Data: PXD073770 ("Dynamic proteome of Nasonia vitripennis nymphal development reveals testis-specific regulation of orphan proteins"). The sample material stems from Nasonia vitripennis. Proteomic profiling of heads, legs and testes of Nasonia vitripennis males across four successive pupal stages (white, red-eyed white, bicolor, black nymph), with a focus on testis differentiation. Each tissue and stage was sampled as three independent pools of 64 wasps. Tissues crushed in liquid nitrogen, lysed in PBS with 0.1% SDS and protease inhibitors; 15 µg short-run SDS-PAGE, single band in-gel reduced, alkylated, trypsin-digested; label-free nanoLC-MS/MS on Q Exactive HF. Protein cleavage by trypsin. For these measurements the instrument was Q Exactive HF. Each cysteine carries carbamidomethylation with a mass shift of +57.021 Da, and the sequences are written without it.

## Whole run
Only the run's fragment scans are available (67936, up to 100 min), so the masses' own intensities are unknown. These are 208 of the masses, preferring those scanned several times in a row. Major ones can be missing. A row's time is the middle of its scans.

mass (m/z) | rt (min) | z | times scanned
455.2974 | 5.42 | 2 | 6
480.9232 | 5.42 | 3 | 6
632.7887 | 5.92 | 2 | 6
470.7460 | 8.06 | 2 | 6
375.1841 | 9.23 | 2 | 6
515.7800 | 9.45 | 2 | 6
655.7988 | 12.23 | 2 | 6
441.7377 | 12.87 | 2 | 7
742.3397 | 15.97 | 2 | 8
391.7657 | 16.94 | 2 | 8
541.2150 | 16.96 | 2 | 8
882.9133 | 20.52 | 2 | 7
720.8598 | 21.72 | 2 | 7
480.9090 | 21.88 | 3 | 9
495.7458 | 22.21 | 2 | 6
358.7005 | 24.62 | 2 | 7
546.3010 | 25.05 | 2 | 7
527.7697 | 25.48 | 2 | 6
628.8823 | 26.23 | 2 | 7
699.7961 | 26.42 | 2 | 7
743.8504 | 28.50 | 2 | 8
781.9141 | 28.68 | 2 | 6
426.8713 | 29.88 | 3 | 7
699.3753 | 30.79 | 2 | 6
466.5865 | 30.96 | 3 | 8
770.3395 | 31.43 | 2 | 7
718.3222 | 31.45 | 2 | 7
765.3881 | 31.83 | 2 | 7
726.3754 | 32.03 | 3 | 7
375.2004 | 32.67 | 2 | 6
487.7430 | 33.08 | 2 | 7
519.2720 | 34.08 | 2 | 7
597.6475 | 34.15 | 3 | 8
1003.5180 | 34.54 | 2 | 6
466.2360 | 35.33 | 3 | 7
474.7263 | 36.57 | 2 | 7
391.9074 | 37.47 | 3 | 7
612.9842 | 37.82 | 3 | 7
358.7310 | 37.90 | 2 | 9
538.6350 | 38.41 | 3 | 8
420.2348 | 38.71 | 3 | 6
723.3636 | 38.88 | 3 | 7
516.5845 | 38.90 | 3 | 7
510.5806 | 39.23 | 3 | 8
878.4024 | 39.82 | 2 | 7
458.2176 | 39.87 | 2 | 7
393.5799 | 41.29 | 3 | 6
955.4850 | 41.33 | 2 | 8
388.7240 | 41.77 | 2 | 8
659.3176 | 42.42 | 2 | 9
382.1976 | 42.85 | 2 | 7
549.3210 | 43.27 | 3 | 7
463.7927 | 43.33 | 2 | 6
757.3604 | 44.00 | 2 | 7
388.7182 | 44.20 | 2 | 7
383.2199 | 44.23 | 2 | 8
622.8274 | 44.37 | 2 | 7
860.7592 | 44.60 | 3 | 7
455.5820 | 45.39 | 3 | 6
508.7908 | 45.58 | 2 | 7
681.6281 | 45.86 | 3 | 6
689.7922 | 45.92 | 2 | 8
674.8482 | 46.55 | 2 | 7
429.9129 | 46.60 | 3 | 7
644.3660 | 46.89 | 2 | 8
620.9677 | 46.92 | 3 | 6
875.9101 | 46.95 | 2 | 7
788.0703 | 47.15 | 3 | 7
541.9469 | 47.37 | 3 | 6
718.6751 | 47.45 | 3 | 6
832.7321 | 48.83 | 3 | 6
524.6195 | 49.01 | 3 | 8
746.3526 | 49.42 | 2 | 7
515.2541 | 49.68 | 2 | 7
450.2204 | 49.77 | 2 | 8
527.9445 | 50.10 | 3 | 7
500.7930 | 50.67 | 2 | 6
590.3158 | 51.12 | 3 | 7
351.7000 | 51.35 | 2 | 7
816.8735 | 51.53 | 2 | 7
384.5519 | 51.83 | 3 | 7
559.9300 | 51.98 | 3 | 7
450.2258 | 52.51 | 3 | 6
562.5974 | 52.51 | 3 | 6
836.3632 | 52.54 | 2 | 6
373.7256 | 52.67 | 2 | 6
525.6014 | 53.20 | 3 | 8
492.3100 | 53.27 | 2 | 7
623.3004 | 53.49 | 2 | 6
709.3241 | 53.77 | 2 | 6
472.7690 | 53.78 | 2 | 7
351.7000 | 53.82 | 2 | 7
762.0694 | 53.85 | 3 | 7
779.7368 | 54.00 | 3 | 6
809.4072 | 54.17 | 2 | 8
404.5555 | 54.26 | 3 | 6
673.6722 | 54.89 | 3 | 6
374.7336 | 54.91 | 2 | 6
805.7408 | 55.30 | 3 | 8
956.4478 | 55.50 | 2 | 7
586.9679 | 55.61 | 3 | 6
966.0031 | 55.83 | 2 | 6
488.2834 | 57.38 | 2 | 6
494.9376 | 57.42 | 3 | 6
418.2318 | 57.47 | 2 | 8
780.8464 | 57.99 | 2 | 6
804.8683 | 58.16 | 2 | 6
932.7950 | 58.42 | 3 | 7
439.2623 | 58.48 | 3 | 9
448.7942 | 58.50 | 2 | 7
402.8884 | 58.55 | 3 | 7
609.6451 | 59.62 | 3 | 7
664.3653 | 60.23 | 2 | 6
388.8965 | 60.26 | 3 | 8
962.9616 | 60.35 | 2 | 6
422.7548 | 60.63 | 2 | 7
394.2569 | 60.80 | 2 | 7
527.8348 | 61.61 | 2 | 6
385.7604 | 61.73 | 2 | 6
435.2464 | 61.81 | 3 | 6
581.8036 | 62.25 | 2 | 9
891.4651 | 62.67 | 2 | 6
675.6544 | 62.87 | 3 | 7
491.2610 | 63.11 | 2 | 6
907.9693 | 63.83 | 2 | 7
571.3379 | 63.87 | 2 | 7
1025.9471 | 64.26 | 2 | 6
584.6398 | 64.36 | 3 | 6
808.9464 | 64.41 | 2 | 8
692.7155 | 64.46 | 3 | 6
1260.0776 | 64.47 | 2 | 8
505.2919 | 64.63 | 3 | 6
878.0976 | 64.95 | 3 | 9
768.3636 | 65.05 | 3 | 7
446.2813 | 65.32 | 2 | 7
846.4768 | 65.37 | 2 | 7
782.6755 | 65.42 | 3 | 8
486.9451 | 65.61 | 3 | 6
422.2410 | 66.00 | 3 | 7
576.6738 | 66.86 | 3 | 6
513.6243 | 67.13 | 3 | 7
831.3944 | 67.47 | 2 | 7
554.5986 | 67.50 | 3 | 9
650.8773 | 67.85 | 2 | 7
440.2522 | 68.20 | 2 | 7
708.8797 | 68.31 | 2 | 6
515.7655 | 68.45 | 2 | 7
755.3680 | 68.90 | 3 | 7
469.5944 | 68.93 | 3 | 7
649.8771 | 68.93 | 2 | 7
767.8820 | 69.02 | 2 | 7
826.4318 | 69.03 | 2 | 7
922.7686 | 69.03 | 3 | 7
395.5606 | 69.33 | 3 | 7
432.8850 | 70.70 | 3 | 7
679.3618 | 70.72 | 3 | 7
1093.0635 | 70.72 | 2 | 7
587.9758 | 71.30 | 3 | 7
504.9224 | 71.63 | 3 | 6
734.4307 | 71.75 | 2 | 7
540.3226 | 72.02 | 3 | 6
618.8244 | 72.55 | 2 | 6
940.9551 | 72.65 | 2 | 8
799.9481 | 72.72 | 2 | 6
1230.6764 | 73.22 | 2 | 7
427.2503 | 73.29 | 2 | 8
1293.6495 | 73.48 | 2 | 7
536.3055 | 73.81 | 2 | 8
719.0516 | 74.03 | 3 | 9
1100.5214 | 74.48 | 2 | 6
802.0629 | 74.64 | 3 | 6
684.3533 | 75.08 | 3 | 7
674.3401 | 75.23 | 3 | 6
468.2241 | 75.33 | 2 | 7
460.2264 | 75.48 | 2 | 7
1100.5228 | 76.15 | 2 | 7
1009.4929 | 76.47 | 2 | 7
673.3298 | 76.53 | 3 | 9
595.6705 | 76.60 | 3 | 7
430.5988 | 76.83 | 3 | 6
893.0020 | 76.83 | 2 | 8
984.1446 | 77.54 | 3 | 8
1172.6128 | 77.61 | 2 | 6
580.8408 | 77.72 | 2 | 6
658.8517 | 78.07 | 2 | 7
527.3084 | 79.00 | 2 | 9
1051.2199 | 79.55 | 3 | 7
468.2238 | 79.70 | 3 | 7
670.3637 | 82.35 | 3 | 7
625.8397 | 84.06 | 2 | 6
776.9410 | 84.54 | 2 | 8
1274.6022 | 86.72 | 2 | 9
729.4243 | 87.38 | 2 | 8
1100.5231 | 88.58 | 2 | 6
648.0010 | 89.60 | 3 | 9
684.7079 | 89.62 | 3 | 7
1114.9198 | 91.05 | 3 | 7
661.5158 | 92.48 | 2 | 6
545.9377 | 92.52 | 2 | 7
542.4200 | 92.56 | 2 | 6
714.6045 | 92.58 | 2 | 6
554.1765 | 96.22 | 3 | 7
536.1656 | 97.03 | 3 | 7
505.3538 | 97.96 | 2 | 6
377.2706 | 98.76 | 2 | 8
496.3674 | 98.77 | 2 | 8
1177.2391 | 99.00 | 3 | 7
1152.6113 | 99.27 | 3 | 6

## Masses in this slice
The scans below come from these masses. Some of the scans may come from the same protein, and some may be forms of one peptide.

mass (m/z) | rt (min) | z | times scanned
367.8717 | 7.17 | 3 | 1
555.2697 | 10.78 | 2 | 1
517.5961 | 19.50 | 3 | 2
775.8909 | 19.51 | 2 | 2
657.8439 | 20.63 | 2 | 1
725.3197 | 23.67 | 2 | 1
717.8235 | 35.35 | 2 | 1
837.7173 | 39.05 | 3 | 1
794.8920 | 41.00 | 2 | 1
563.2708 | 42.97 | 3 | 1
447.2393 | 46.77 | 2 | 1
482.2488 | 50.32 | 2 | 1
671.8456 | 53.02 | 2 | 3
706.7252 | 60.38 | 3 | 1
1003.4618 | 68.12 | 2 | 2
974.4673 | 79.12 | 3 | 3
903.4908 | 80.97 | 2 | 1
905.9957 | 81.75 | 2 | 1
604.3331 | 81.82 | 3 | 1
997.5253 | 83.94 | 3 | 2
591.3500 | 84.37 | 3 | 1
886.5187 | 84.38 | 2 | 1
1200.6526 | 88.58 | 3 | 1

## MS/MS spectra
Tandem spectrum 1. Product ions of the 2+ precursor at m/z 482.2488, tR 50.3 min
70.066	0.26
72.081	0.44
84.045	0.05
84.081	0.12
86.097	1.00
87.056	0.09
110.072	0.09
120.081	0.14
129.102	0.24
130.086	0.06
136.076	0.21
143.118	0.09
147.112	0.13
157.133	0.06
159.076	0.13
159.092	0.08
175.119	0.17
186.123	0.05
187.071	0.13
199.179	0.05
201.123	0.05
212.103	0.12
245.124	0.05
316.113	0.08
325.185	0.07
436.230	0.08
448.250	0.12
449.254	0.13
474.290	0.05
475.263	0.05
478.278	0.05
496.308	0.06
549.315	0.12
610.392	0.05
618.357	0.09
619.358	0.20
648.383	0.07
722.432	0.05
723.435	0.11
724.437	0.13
Call: DAEVLFNR, 0.99
What each peak is: y1 at 175.119 | y3 at 436.230 | y4 at 549.315 | y5 at 648.383 | b2 at 187.071 | b3 at 316.113 | a2 at 159.076 | imm(V) at 72.081 | imm(E-H2O) at 84.045 | imm(L/I) at 86.097 | imm(N) at 87.056 | imm(F) at 120.081

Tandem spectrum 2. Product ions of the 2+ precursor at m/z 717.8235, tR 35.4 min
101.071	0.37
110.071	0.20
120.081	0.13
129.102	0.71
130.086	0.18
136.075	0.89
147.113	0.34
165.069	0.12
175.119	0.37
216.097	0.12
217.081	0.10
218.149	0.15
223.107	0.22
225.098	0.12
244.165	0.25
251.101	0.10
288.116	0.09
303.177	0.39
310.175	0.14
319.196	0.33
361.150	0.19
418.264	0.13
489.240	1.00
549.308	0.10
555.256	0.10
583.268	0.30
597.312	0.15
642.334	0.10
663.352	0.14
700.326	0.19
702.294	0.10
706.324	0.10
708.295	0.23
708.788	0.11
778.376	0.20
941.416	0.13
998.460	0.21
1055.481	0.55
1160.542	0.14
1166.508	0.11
Call: YSQGGYDNMVTAK as its M+1 isotope, 0.99
What each peak is: y1 at 147.113 | y2 at 218.149 | y3 at 319.196 | y4 at 418.264 | y5 at 549.308 | y6 at 663.352 | y7 at 778.376 | y9 at 998.460 | y10 at 1055.481 | b2 at 251.101 | y1-H2O at 129.102 | y1-NH3 at 130.086 | y11-NH3 at 1166.508 | y11-H2O++ at 583.268 | b3-H2O at 361.150 | a2 at 223.107 | SQ internal at 216.097 | imm(Q) at 101.071 | imm(Y) at 136.075

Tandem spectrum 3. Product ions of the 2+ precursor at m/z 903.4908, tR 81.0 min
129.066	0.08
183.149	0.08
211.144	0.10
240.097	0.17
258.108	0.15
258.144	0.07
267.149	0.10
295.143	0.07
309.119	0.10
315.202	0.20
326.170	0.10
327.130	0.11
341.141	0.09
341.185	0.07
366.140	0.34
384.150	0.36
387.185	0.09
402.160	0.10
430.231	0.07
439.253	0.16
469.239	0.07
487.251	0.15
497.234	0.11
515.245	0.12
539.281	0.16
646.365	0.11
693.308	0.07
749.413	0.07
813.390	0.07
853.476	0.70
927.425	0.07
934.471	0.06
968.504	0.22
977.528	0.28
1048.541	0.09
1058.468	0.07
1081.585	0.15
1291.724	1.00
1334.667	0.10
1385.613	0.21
Call: EQSGLPLIDPNVIDPAK, 0.90
What each peak is: y3 at 315.202 | y4 at 430.231 | y8 at 853.476 | y9 at 968.504 | y10 at 1081.585 | y12 at 1291.724 | y12++ at 646.365 | b2 at 258.108 | b4 at 402.160 | b5 at 515.245 | b2-H2O at 240.097 | b3-H2O at 327.130 | b4-H2O at 384.150 | b5-H2O at 497.234 | a5 at 487.251 | LP-CO internal at 183.149 | LP internal at 211.144 | SGL internal at 258.144 | IDP internal at 326.170 | PLID internal at 439.253 | PNVID internal at 539.281

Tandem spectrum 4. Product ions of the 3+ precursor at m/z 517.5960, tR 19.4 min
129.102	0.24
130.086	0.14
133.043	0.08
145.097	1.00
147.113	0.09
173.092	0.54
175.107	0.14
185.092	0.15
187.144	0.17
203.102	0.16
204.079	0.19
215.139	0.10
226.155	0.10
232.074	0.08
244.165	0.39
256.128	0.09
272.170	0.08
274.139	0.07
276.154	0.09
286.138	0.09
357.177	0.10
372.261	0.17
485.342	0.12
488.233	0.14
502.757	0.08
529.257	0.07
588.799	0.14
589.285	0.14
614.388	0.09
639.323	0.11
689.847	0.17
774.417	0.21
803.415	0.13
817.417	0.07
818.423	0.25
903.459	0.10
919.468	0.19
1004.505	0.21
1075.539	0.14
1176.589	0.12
Call: TATTTATECEIKPK, 0.99
What each peak is: y1 at 147.113 | y2 at 244.165 | y3 at 372.261 | y4 at 485.342 | y5 at 614.388 | y6 at 774.417 | y7 at 903.459 | y8 at 1004.505 | y8++ at 502.757 | y9 at 1075.539 | y10 at 1176.589 | y10++ at 588.799 | y11++ at 639.323 | y12++ at 689.847 | b2 at 173.092 | b3 at 274.139 | y1-H2O at 129.102 | y1-NH3 at 130.086 | y2-H2O at 226.155 | b3-H2O at 256.128 | b4-H2O at 357.177 | b6-H2O at 529.257 | a2 at 145.097 | TT-CO internal at 175.107 | TT-H2O internal at 185.092 | TT internal at 203.102 | imm(C(cam)) at 133.043

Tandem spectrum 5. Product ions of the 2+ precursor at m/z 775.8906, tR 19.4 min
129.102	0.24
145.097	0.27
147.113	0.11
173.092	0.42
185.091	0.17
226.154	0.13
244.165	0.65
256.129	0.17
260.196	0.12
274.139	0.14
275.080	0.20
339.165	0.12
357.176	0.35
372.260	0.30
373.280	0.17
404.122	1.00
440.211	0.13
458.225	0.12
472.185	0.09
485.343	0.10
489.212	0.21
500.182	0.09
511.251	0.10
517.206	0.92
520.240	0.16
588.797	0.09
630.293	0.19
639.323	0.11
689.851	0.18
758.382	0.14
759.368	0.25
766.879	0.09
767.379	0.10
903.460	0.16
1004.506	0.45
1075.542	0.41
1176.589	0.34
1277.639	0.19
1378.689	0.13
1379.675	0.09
Same neutral mass as scan 4, in a different charge state and at about the same time. Shared peaks include scan 4's y4, y7, y8, y9, y10, y10++, y11++ and y12++.
Call: TATTTATECEIKPK, 0.99
What each peak is: y1 at 147.113 | y2 at 244.165 | y3 at 372.260 | y4 at 485.343 | y7 at 903.460 | y8 at 1004.506 | y9 at 1075.542 | y10 at 1176.589 | y10++ at 588.797 | y11 at 1277.639 | y11++ at 639.323 | y12 at 1378.689 | y12++ at 689.851 | b2 at 173.092 | b3 at 274.139 | y1-H2O at 129.102 | y2-H2O at 226.154 | b3-H2O at 256.129 | b4-H2O at 357.176 | b5-H2O at 458.225 | a2 at 145.097 | prec-H2O++ at 766.879 | prec-NH3++ at 767.379

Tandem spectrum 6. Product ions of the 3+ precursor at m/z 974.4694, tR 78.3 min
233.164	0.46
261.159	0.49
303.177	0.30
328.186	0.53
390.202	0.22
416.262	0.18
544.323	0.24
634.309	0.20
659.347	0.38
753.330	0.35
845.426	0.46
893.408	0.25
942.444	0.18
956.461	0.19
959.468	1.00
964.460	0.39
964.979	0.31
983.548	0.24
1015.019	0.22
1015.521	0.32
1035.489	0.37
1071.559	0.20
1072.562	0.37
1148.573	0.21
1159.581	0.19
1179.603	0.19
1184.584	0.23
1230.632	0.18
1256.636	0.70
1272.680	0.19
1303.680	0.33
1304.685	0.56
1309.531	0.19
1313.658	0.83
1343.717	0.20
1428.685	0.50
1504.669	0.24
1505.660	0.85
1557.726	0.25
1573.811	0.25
Call: DAGTDTSEITYVNAHATSTPLGDAIELR as its M+3 isotope, 0.55; DAGTDTSEITYVN[+0.9840]AHATSTPLGDAIELR as its M+2 isotope, 0.05
What each peak is (best match): y9 at 983.548 | y12 at 1272.680 | y13 at 1343.717 | y19++ at 1015.019 | y20++ at 1071.559 | y22++ at 1179.603 | y19++ isotope at 1015.521

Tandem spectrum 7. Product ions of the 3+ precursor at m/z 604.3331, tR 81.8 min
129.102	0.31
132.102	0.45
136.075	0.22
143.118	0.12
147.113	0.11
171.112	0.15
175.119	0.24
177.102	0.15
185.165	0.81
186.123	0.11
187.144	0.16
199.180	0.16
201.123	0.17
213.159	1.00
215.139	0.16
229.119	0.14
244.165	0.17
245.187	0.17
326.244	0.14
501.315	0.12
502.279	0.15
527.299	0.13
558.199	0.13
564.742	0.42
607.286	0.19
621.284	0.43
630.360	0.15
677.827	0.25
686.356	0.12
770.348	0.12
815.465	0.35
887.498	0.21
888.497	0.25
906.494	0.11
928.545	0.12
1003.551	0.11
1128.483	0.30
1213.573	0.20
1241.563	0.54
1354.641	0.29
Call: VILPSDEELGDREIII, 0.90
What each peak is: y1 at 132.102 | y2 at 245.187 | y7 at 815.465 | y8 at 928.545 | b2 at 213.159 | b3 at 326.244 | a2 at 185.165

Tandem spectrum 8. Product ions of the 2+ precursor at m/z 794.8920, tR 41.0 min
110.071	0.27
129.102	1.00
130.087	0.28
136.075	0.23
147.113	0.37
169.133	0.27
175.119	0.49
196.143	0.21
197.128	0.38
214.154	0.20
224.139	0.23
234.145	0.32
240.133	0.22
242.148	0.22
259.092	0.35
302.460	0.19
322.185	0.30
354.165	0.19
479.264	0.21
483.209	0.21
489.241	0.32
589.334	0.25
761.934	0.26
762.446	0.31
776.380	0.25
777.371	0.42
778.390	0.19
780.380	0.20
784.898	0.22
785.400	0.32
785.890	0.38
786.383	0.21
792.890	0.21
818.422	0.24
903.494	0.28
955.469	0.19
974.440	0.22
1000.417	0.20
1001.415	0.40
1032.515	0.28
Call: unknown

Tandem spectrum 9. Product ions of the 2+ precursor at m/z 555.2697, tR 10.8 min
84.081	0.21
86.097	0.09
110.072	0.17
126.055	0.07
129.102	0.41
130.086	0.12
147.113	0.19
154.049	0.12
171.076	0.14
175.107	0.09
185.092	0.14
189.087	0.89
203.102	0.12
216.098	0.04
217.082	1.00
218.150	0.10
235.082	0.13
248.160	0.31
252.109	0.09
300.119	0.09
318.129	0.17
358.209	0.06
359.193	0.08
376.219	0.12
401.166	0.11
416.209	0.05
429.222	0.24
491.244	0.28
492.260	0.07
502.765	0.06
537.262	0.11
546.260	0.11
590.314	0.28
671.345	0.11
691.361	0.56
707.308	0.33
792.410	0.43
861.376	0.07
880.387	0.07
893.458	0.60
Call: SETTTVDQTK, 0.99
What each peak is: y1 at 147.113 | y2 at 248.160 | y3 at 376.219 | y4 at 491.244 | y5 at 590.314 | y6 at 691.361 | y7 at 792.410 | y8 at 893.458 | b2 at 217.082 | b3 at 318.129 | y1-H2O at 129.102 | y1-NH3 at 130.086 | y3-H2O at 358.209 | y3-NH3 at 359.193 | b3-H2O at 300.119 | b4-H2O at 401.166 | a2 at 189.087 | prec-H2O++ at 546.260 | TT-CO internal at 175.107 | TT-H2O internal at 185.092 | TT internal at 203.102 | imm(K-NH3) at 84.081

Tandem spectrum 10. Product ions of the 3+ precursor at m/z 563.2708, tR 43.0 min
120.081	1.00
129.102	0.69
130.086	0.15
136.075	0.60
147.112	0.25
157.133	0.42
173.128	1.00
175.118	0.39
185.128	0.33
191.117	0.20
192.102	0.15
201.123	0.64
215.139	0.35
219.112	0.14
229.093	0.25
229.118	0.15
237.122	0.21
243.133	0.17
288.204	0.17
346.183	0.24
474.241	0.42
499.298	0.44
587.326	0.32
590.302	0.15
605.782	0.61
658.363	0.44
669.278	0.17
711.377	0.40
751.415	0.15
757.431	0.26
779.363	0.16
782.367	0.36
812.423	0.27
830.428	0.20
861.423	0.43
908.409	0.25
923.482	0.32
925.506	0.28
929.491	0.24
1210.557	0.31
Call: LASGFPSSDDTADKFK as its M+2 isotope, 0.60
What each peak is: y1 at 147.112 | y11 at 1210.557 | y11++ at 605.782 | b2 at 185.128 | y1-H2O at 129.102 | y1-NH3 at 130.086 | a2 at 157.133 | imm(F) at 120.081

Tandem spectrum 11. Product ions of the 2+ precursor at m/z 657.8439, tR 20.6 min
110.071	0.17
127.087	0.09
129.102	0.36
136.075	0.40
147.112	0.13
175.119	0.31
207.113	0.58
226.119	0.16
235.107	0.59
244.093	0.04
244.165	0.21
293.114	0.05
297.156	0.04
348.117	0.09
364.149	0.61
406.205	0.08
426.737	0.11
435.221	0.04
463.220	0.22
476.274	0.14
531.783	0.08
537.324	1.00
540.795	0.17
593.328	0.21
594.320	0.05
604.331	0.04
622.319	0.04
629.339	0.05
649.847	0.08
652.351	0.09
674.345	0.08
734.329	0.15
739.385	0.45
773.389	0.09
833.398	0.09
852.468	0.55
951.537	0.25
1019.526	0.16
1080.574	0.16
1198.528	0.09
Call: AYEVLSDPHKR, 0.99
What each peak is: y1 at 175.119 | y4 at 537.324 | y5 at 652.351 | y6 at 739.385 | y7 at 852.468 | y7++ at 426.737 | y8 at 951.537 | y8++ at 476.274 | y9 at 1080.574 | y9++ at 540.795 | y10++ at 622.319 | b2 at 235.107 | b3 at 364.149 | b4 at 463.220 | y9-H2O++ at 531.783 | a2 at 207.113 | a4 at 435.221 | YE internal at 293.114 | imm(H) at 110.071 | imm(Y) at 136.075

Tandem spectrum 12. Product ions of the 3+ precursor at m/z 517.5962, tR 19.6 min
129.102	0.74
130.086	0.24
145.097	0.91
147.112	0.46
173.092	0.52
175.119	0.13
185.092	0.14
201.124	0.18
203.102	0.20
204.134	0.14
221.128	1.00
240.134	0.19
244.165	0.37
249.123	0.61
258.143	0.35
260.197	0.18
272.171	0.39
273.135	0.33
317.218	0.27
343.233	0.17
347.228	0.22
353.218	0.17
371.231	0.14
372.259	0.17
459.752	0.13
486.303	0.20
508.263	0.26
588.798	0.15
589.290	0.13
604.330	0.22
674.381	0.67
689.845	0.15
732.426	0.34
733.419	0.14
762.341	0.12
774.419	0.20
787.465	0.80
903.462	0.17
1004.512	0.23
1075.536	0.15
Same neutral mass as scan 5, in a different charge state and at about the same time. Shared peaks include that scan's y1, y2, y3, y7, y8, y9, y10++ and y12++.
Call: TATTTATECEIKPK, 0.99
What each peak is: y1 at 147.112 | y2 at 244.165 | y3 at 372.259 | y6 at 774.419 | y7 at 903.462 | y8 at 1004.512 | y9 at 1075.536 | y10++ at 588.798 | y12++ at 689.845 | b2 at 173.092 | y1-H2O at 129.102 | y1-NH3 at 130.086 | a2 at 145.097 | EIK-H2O internal at 353.218 | EIK internal at 371.231

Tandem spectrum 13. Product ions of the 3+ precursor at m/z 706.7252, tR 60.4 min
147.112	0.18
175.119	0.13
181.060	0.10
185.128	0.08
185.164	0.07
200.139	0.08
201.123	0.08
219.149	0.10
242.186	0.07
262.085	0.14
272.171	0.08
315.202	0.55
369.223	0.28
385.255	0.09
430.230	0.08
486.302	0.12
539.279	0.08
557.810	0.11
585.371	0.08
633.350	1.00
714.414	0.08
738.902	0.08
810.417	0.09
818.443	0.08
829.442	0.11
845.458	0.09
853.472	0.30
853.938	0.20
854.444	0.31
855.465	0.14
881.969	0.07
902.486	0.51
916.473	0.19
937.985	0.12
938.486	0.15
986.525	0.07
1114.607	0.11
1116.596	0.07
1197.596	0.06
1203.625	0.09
Against scan 3, the neutral mass is about 312.19 Da heavier. Recurring here: scan 3's y3, y4 and y8.
Call: RREQSGLPLIDPNVIDPAK, 0.90
What each peak is: y1 at 147.112 | y3 at 315.202 | y4 at 430.230 | y8 at 853.472 | b11++ at 633.350 | b13++ at 738.902 | b16++ at 902.486 | b18++ at 986.525 | y2-H2O at 200.139 | y2-NH3 at 201.123 | b7-NH3 at 810.417 | PNVID internal at 539.279

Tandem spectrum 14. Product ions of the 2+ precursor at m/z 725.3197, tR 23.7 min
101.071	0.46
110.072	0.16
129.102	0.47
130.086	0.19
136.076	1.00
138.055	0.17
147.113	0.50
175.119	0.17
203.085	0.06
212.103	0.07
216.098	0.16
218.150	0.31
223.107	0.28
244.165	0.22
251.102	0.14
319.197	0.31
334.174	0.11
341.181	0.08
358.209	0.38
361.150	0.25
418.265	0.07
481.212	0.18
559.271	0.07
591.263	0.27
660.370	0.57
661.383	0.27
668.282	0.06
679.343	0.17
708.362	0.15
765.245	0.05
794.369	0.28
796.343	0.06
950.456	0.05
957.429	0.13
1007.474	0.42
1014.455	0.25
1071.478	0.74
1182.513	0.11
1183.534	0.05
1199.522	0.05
Call: YSQGGYDNM[+15.9949]VTAK, 0.99
What each peak is: y1 at 147.113 | y2 at 218.150 | y3 at 319.197 | y4 at 418.265 | y6 at 679.343 | y7 at 794.369 | y8 at 957.429 | y9 at 1014.455 | y10 at 1071.478 | b2 at 251.102 | y1-H2O at 129.102 | y1-NH3 at 130.086 | y9-CH4SO at 950.456 | y10-CH4SO at 1007.474 | y11-NH3 at 1182.513 | y11-H2O++ at 591.263 | b3-H2O at 361.150 | a2 at 223.107 | SQ internal at 216.098 | imm(Q) at 101.071 | imm(Y) at 136.076

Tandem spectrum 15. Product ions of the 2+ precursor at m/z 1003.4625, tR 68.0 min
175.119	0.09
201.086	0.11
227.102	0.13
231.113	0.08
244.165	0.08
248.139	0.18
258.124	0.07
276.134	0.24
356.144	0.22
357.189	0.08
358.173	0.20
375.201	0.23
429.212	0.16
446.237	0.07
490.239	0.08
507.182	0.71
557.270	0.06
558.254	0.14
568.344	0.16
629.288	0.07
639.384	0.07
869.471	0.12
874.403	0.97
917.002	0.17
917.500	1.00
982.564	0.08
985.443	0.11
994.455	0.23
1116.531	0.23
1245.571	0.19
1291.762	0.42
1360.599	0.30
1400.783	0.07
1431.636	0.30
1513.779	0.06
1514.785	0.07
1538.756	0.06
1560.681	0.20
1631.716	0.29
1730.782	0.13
Call: QFVAEADEIEPGTEWER, 0.99
What each peak is: y1 at 175.119 | y3 at 490.239 | y7 at 874.403 | y9 at 1116.531 | y10 at 1245.571 | y11 at 1360.599 | y12 at 1431.636 | y13 at 1560.681 | y14 at 1631.716 | y15 at 1730.782 | b2 at 276.134 | b3 at 375.201 | b4 at 446.237 | b2-H2O at 258.124 | b3-H2O at 357.189 | b3-NH3 at 358.173 | b4-NH3 at 429.212 | b5-H2O at 557.270 | b5-NH3 at 558.254 | b6-NH3 at 629.288 | a2 at 248.139 | prec-H2O++ at 994.455 | AE internal at 201.086 | EP internal at 227.102

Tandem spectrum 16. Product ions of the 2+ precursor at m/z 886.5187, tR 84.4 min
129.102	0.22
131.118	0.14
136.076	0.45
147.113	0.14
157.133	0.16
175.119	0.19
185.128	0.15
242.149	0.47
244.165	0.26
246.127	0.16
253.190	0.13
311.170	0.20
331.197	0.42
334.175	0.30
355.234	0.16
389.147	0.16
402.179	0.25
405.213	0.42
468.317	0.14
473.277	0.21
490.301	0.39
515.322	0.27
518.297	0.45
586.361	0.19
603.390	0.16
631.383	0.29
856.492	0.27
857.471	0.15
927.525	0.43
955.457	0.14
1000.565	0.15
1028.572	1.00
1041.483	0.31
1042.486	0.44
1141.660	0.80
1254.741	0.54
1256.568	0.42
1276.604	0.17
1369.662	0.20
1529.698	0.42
Call: ALYGLLLTANNIALSPK, 0.98
What each peak is: y1 at 147.113 | y2 at 244.165 | y3 at 331.197 | y5 at 515.322 | y8 at 856.492 | y9 at 927.525 | y10 at 1028.572 | y11 at 1141.660 | y12 at 1254.741 | b2 at 185.128 | b4 at 405.213 | b5 at 518.297 | b6 at 631.383 | y1-H2O at 129.102 | a2 at 157.133 | a5 at 490.301 | a6 at 603.390 | LYG internal at 334.175 | imm(Y) at 136.076

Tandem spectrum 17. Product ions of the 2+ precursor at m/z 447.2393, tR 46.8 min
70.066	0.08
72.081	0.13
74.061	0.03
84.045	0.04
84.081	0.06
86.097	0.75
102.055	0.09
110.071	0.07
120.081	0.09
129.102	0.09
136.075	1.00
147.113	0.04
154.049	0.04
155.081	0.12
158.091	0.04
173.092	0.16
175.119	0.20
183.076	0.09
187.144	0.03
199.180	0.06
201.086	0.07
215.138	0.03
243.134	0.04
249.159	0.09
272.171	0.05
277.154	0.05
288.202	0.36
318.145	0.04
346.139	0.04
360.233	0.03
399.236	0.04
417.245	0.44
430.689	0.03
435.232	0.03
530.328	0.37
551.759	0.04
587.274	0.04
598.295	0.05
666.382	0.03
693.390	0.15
Call: EAYLELR, 0.99
What each peak is: y1 at 175.119 | y2 at 288.202 | y3 at 417.245 | y4 at 530.328 | y5 at 693.390 | b2 at 201.086 | y1-NH3 at 158.091 | y3-H2O at 399.236 | b2-H2O at 183.076 | b3-H2O at 346.139 | a1 at 102.055 | a2 at 173.092 | LE-CO internal at 215.138 | LE internal at 243.134 | YL-CO internal at 249.159 | YL internal at 277.154 | imm(E-H2O) at 84.045 | imm(L/I) at 86.097 | imm(Y) at 136.075

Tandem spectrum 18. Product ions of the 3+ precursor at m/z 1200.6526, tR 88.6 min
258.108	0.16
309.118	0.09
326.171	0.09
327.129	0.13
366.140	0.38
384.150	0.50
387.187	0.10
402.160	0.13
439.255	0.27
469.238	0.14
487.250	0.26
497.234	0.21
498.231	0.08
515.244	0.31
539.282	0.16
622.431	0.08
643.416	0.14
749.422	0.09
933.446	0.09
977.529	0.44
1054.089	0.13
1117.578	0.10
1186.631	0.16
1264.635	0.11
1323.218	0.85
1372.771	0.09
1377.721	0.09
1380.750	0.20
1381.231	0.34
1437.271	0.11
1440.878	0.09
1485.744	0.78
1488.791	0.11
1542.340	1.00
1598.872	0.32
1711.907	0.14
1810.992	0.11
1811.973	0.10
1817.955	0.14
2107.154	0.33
Call: EQSGLPLIDPNVIDPAKVILPSDEELGDREIII as its M+2 isotope, 0.90
What each peak is: y5 at 643.416 | y10 at 1186.631 | y13 at 1485.744 | y15 at 1711.907 | y16 at 1810.992 | y19 at 2107.154 | y19++ at 1054.089 | y24++ at 1323.218 | y25++ at 1380.750 | y26++ at 1437.271 | y28++ at 1542.340 | y29++ at 1598.872 | b2 at 258.108 | b4 at 402.160 | b5 at 515.244 | b3-H2O at 327.129 | b4-H2O at 384.150 | b5-H2O at 497.234 | a5 at 487.250 | IDP internal at 326.171 | PLID internal at 439.255 | PNVID internal at 539.282 | PAKVIL internal at 622.431

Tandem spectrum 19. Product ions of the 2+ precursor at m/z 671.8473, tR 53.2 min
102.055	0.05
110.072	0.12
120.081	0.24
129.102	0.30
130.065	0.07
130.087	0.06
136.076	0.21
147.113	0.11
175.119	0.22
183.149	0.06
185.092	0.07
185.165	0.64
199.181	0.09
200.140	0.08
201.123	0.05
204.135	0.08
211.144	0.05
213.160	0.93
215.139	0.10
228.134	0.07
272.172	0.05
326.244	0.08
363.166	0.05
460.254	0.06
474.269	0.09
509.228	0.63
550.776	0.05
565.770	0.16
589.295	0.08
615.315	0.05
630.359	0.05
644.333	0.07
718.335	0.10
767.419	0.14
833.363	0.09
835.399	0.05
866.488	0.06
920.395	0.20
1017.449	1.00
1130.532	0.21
Relative to scan 7, this peptide measures about 468.30 Da lighter. The peaks in common include scan 7's b2 and b3. Shifted by that mass: that scan's y8 to 460.254 (y4 here).
Call: VILPSDEELGDR, 0.99
What each peak is: y1 at 175.119 | y4 at 460.254 | y5 at 589.295 | y6 at 718.335 | y7 at 833.363 | y8 at 920.395 | y9 at 1017.449 | y9++ at 509.228 | y10 at 1130.532 | y10++ at 565.770 | b2 at 213.160 | b3 at 326.244 | a2 at 185.165 | LP-CO internal at 183.149 | PS internal at 185.092 | LP internal at 211.144 | imm(E) at 102.055

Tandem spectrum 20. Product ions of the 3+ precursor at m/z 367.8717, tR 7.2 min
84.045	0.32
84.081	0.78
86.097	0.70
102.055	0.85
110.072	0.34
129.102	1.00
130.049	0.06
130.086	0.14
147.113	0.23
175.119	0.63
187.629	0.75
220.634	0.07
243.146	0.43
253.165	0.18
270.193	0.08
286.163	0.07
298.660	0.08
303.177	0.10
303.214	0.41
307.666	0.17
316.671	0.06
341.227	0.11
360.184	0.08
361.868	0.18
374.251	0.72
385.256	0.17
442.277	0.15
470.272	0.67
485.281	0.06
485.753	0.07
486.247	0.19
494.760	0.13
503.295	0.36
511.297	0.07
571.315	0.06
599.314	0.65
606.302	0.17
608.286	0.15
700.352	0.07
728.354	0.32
Call: IRAEEEAKR, 0.99
What each peak is: y1 at 175.119 | y2 at 303.214 | y3 at 374.251 | y3++ at 187.629 | y4 at 503.295 | y5++ at 316.671 | y8++ at 494.760 | b2 at 270.193 | b3 at 341.227 | b4 at 470.272 | b5 at 599.314 | b6 at 728.354 | y4-H2O at 485.281 | y4-H2O++ at 243.146 | y5-H2O++ at 307.666 | y8-H2O++ at 485.753 | y8-NH3++ at 486.247 | b2-NH3 at 253.165 | a4 at 442.277 | a5 at 571.315 | prec-H2O+++ at 361.868 | imm(E-H2O) at 84.045 | imm(K-NH3) at 84.081 | imm(L/I) at 86.097 | imm(E) at 102.055

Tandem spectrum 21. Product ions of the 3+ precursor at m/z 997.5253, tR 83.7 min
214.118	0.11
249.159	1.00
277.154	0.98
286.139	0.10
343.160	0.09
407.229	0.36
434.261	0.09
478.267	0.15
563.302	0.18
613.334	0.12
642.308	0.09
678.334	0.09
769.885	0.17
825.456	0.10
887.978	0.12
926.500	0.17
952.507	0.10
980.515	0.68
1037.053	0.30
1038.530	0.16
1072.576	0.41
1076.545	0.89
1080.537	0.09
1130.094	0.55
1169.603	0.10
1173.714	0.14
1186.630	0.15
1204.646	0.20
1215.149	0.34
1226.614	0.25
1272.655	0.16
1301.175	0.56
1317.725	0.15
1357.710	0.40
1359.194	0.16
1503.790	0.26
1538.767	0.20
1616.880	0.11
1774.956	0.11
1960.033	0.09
Call: IYLGDGLDALGQSALGELKPTSIDESSLK, 0.99
What each peak is: y4 at 434.261 | y5 at 563.302 | y6 at 678.334 | y10 at 1076.545 | y11 at 1204.646 | y12 at 1317.725 | y14 at 1503.790 | y15 at 1616.880 | y17 at 1774.956 | y17++ at 887.978 | y19 at 1960.033 | y19++ at 980.515 | y20++ at 1037.053 | y21++ at 1072.576 | y22++ at 1130.094 | y23++ at 1186.630 | y24++ at 1215.149 | y25++ at 1272.655 | y26++ at 1301.175 | y27++ at 1357.710 | b2 at 277.154 | a2 at 249.159 | LGD internal at 286.139 | LGDG internal at 343.160

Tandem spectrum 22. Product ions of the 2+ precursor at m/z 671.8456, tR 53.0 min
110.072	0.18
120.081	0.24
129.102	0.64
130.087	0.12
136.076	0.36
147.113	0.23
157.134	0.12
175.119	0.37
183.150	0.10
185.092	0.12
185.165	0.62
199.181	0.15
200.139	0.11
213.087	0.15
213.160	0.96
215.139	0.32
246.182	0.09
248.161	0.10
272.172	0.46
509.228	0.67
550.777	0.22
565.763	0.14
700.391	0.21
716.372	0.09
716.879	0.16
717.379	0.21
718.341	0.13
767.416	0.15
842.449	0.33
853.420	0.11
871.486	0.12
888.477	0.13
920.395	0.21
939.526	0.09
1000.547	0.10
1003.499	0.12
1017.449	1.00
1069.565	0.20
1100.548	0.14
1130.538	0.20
The same precursor as scan 19 and at about the same time. Recurring here: that scan's b2, y1, y6, y8, y9, y9++ and y10.
Call: VILPSDEELGDR, 0.90
What each peak is: y1 at 175.119 | y6 at 718.341 | y8 at 920.395 | y9 at 1017.449 | y9++ at 509.228 | y10 at 1130.538 | b2 at 213.160 | a2 at 185.165 | PS internal at 185.092

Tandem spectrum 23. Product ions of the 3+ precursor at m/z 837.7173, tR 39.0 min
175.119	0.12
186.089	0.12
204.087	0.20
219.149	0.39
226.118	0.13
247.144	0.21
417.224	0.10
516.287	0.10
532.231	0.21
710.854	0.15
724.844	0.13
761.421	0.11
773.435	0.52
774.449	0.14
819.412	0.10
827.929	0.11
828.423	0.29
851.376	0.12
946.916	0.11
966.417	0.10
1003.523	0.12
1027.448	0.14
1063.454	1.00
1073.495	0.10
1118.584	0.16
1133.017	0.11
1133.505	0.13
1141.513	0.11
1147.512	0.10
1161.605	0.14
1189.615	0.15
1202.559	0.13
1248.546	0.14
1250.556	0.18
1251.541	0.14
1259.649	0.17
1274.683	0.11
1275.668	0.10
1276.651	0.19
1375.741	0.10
Call: VFEDKSEEKENLPDEQMNMAK, 0.90
What each peak is: y7 at 851.376 | y8 at 966.417 | y9 at 1063.454 | y9++ at 532.231 | y16++ at 946.916 | y19++ at 1133.017 | b2 at 247.144 | b12++ at 724.844 | b19++ at 1147.512 | a2 at 219.149

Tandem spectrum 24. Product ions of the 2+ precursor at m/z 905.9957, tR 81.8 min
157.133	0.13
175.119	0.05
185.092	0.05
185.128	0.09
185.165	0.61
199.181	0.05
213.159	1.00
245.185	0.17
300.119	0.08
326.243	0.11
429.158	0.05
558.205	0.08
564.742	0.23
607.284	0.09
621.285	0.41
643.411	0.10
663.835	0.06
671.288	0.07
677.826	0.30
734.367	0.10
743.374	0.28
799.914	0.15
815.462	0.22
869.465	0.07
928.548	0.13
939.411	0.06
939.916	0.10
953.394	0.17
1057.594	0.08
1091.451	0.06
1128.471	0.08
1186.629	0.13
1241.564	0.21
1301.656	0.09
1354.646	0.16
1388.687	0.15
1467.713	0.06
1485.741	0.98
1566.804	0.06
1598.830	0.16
Same neutral mass as scan 7, at another charge and at about the same time. The peaks in common include scan 7's b2, b3, y2, y7 and y8.
Call: VILPSDEELGDREIII, 0.99
What each peak is: y2 at 245.185 | y5 at 643.411 | y7 at 815.462 | y8 at 928.548 | y9 at 1057.594 | y10 at 1186.629 | y11 at 1301.656 | y12 at 1388.687 | y13 at 1485.741 | y13++ at 743.374 | y14 at 1598.830 | y14++ at 799.914 | b2 at 213.159 | b3 at 326.243 | b14 at 1566.804 | y13-H2O++ at 734.367 | a2 at 185.165 | PS internal at 185.092 | PSD internal at 300.119 | PSDE internal at 429.158 | PSDEE internal at 558.205 | PSDEEL internal at 671.288

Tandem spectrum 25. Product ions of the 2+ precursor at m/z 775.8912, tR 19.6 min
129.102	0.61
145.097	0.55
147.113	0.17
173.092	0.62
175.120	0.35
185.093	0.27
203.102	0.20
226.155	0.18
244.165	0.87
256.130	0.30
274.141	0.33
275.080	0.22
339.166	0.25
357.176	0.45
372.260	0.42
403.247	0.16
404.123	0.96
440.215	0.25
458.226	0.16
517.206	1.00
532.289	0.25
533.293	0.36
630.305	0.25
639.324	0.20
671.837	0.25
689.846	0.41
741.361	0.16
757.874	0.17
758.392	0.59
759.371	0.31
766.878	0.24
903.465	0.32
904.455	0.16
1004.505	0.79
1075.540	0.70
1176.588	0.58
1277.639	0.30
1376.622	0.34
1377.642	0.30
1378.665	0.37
The same neutral mass as scan 12, in a different charge state and at about the same time. The peaks in common include that scan's b2, y1, y2, y3, y7, y8, y9 and y12++.
Call: TATTTATECEIKPK, 0.99
What each peak is: y1 at 147.113 | y2 at 244.165 | y3 at 372.260 | y7 at 903.465 | y8 at 1004.505 | y9 at 1075.540 | y10 at 1176.588 | y11 at 1277.639 | y11++ at 639.324 | y12++ at 689.846 | b2 at 173.092 | b3 at 274.141 | y1-H2O at 129.102 | y2-H2O at 226.155 | b3-H2O at 256.130 | b4-H2O at 357.176 | b5-H2O at 458.226 | b7-H2O at 630.305 | a2 at 145.097 | prec-H2O++ at 766.878 | TT-H2O internal at 185.093 | TT internal at 203.102

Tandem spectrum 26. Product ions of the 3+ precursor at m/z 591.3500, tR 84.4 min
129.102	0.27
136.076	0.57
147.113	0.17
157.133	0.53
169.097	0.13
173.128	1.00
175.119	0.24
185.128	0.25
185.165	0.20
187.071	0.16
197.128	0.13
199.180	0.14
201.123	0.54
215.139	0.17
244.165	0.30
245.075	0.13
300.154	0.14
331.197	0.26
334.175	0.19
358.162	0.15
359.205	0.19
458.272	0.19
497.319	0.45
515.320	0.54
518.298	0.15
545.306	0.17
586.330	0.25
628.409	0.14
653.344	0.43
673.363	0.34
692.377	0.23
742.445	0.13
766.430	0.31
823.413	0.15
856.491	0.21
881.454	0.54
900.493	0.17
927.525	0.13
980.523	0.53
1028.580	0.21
Same neutral mass as scan 16, in a different charge state and at about the same time. Shared peaks include that scan's b5, y1, y2, y3, y5, y8, y9 and y10.
Call: ALYGLLLTANNIALSPK, 0.99
What each peak is: y1 at 147.113 | y2 at 244.165 | y3 at 331.197 | y5 at 515.320 | y6 at 628.409 | y7 at 742.445 | y8 at 856.491 | y9 at 927.525 | y10 at 1028.580 | b2 at 185.128 | b5 at 518.298 | y1-H2O at 129.102 | a2 at 157.133 | LYG internal at 334.175 | imm(Y) at 136.076

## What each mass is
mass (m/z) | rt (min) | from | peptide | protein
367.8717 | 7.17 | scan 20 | IRAEEEAKR | J domain-containing protein (A0A7M7M234)
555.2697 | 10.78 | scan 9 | SETTTVDQTK | NADH dehydrogenase [ubiquinone] 1 beta subcomplex subunit 11, mitochondrial (A0A7M7HF70)
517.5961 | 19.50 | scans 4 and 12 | TATTTATECEIKPK | NADH dehydrogenase [ubiquinone] 1 beta subcomplex subunit 11, mitochondrial (A0A7M7HF70)
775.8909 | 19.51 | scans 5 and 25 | TATTTATECEIKPK | NADH dehydrogenase [ubiquinone] 1 beta subcomplex subunit 11, mitochondrial (A0A7M7HF70)
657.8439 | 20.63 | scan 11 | AYEVLSDPHKR | J domain-containing protein (A0A7M7M234)
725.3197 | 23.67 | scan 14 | YSQGGYDNM[+15.9949]VTAK | ER membrane protein complex subunit 2 (A0A7M7G4M1)
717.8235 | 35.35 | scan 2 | YSQGGYDNMVTAK as its M+1 isotope | ER membrane protein complex subunit 2 (A0A7M7G4M1)
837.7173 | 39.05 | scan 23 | VFEDKSEEKENLPDEQMNMAK | Renin receptor (A0A7M7IWS2)
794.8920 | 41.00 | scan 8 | not assigned | -
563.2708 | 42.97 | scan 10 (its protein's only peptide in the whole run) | LASGFPSSDDTADKFK as its M+2 isotope (uncertain) | Peroxisomal membrane protein 11C (A0A7M7H5K2), if the peptide is right (rests on one peptide)
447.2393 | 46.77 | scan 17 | EAYLELR | NADH dehydrogenase [ubiquinone] 1 beta subcomplex subunit 11, mitochondrial (A0A7M7HF70)
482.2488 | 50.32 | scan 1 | DAEVLFNR | J domain-containing protein (A0A7M7M234)
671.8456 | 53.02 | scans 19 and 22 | VILPSDEELGDR | NADH dehydrogenase [ubiquinone] 1 beta subcomplex subunit 11, mitochondrial (A0A7M7HF70)
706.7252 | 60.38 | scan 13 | RREQSGLPLIDPNVIDPAK | NADH dehydrogenase [ubiquinone] 1 beta subcomplex subunit 11, mitochondrial (A0A7M7HF70)
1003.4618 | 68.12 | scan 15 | QFVAEADEIEPGTEWER | Clathrin light chain (A0A7M7M210)
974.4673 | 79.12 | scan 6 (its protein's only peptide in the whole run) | DAGTDTSEITYVNAHATSTPLGDAIELR as its M+3 isotope (uncertain) | 3-oxoacyl-[acyl-carrier-protein] synthase (A0A7M7G554), if the peptide is right (rests on one peptide)
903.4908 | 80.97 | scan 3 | EQSGLPLIDPNVIDPAK | NADH dehydrogenase [ubiquinone] 1 beta subcomplex subunit 11, mitochondrial (A0A7M7HF70)
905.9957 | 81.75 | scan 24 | VILPSDEELGDREIII | NADH dehydrogenase [ubiquinone] 1 beta subcomplex subunit 11, mitochondrial (A0A7M7HF70)
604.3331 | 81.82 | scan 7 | VILPSDEELGDREIII | NADH dehydrogenase [ubiquinone] 1 beta subcomplex subunit 11, mitochondrial (A0A7M7HF70)
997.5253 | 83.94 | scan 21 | IYLGDGLDALGQSALGELKPTSIDESSLK | Renin receptor (A0A7M7IWS2)
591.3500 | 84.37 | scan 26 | ALYGLLLTANNIALSPK | ER membrane protein complex subunit 2 (A0A7M7G4M1)
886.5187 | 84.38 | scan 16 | ALYGLLLTANNIALSPK | ER membrane protein complex subunit 2 (A0A7M7G4M1)
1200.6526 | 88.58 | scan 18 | EQSGLPLIDPNVIDPAKVILPSDEELGDREIII as its M+2 isotope | NADH dehydrogenase [ubiquinone] 1 beta subcomplex subunit 11, mitochondrial (A0A7M7HF70)

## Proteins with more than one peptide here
- Scans 1, 11 and 20: 3 peptides of J domain-containing protein (A0A7M7M234). These scans cover residues 57-64, 68-78 and 461-469 of its 575 residues.
- Scans 2, 14, 16 and 26: 2 peptides of ER membrane protein complex subunit 2 (100119539, A0A7M7G4M1). These scans cover residues 198-210 and 226-242 of its 291 residues.
- Scans 3, 4, 5, 7, 9, 12, 13, 17, 18, 19, 22, 24 and 25: 8 peptides of NADH dehydrogenase [ubiquinone] 1 beta subcomplex subunit 11, mitochondrial (103317220, A0A7M7HF70). These scans cover residues 43-66 and 120-161 of its 161 residues.
- Scans 21 and 23: 2 peptides of Renin receptor (A0A7M7IWS2). These scans cover residues 127-155 and 293-313 of its 367 residues.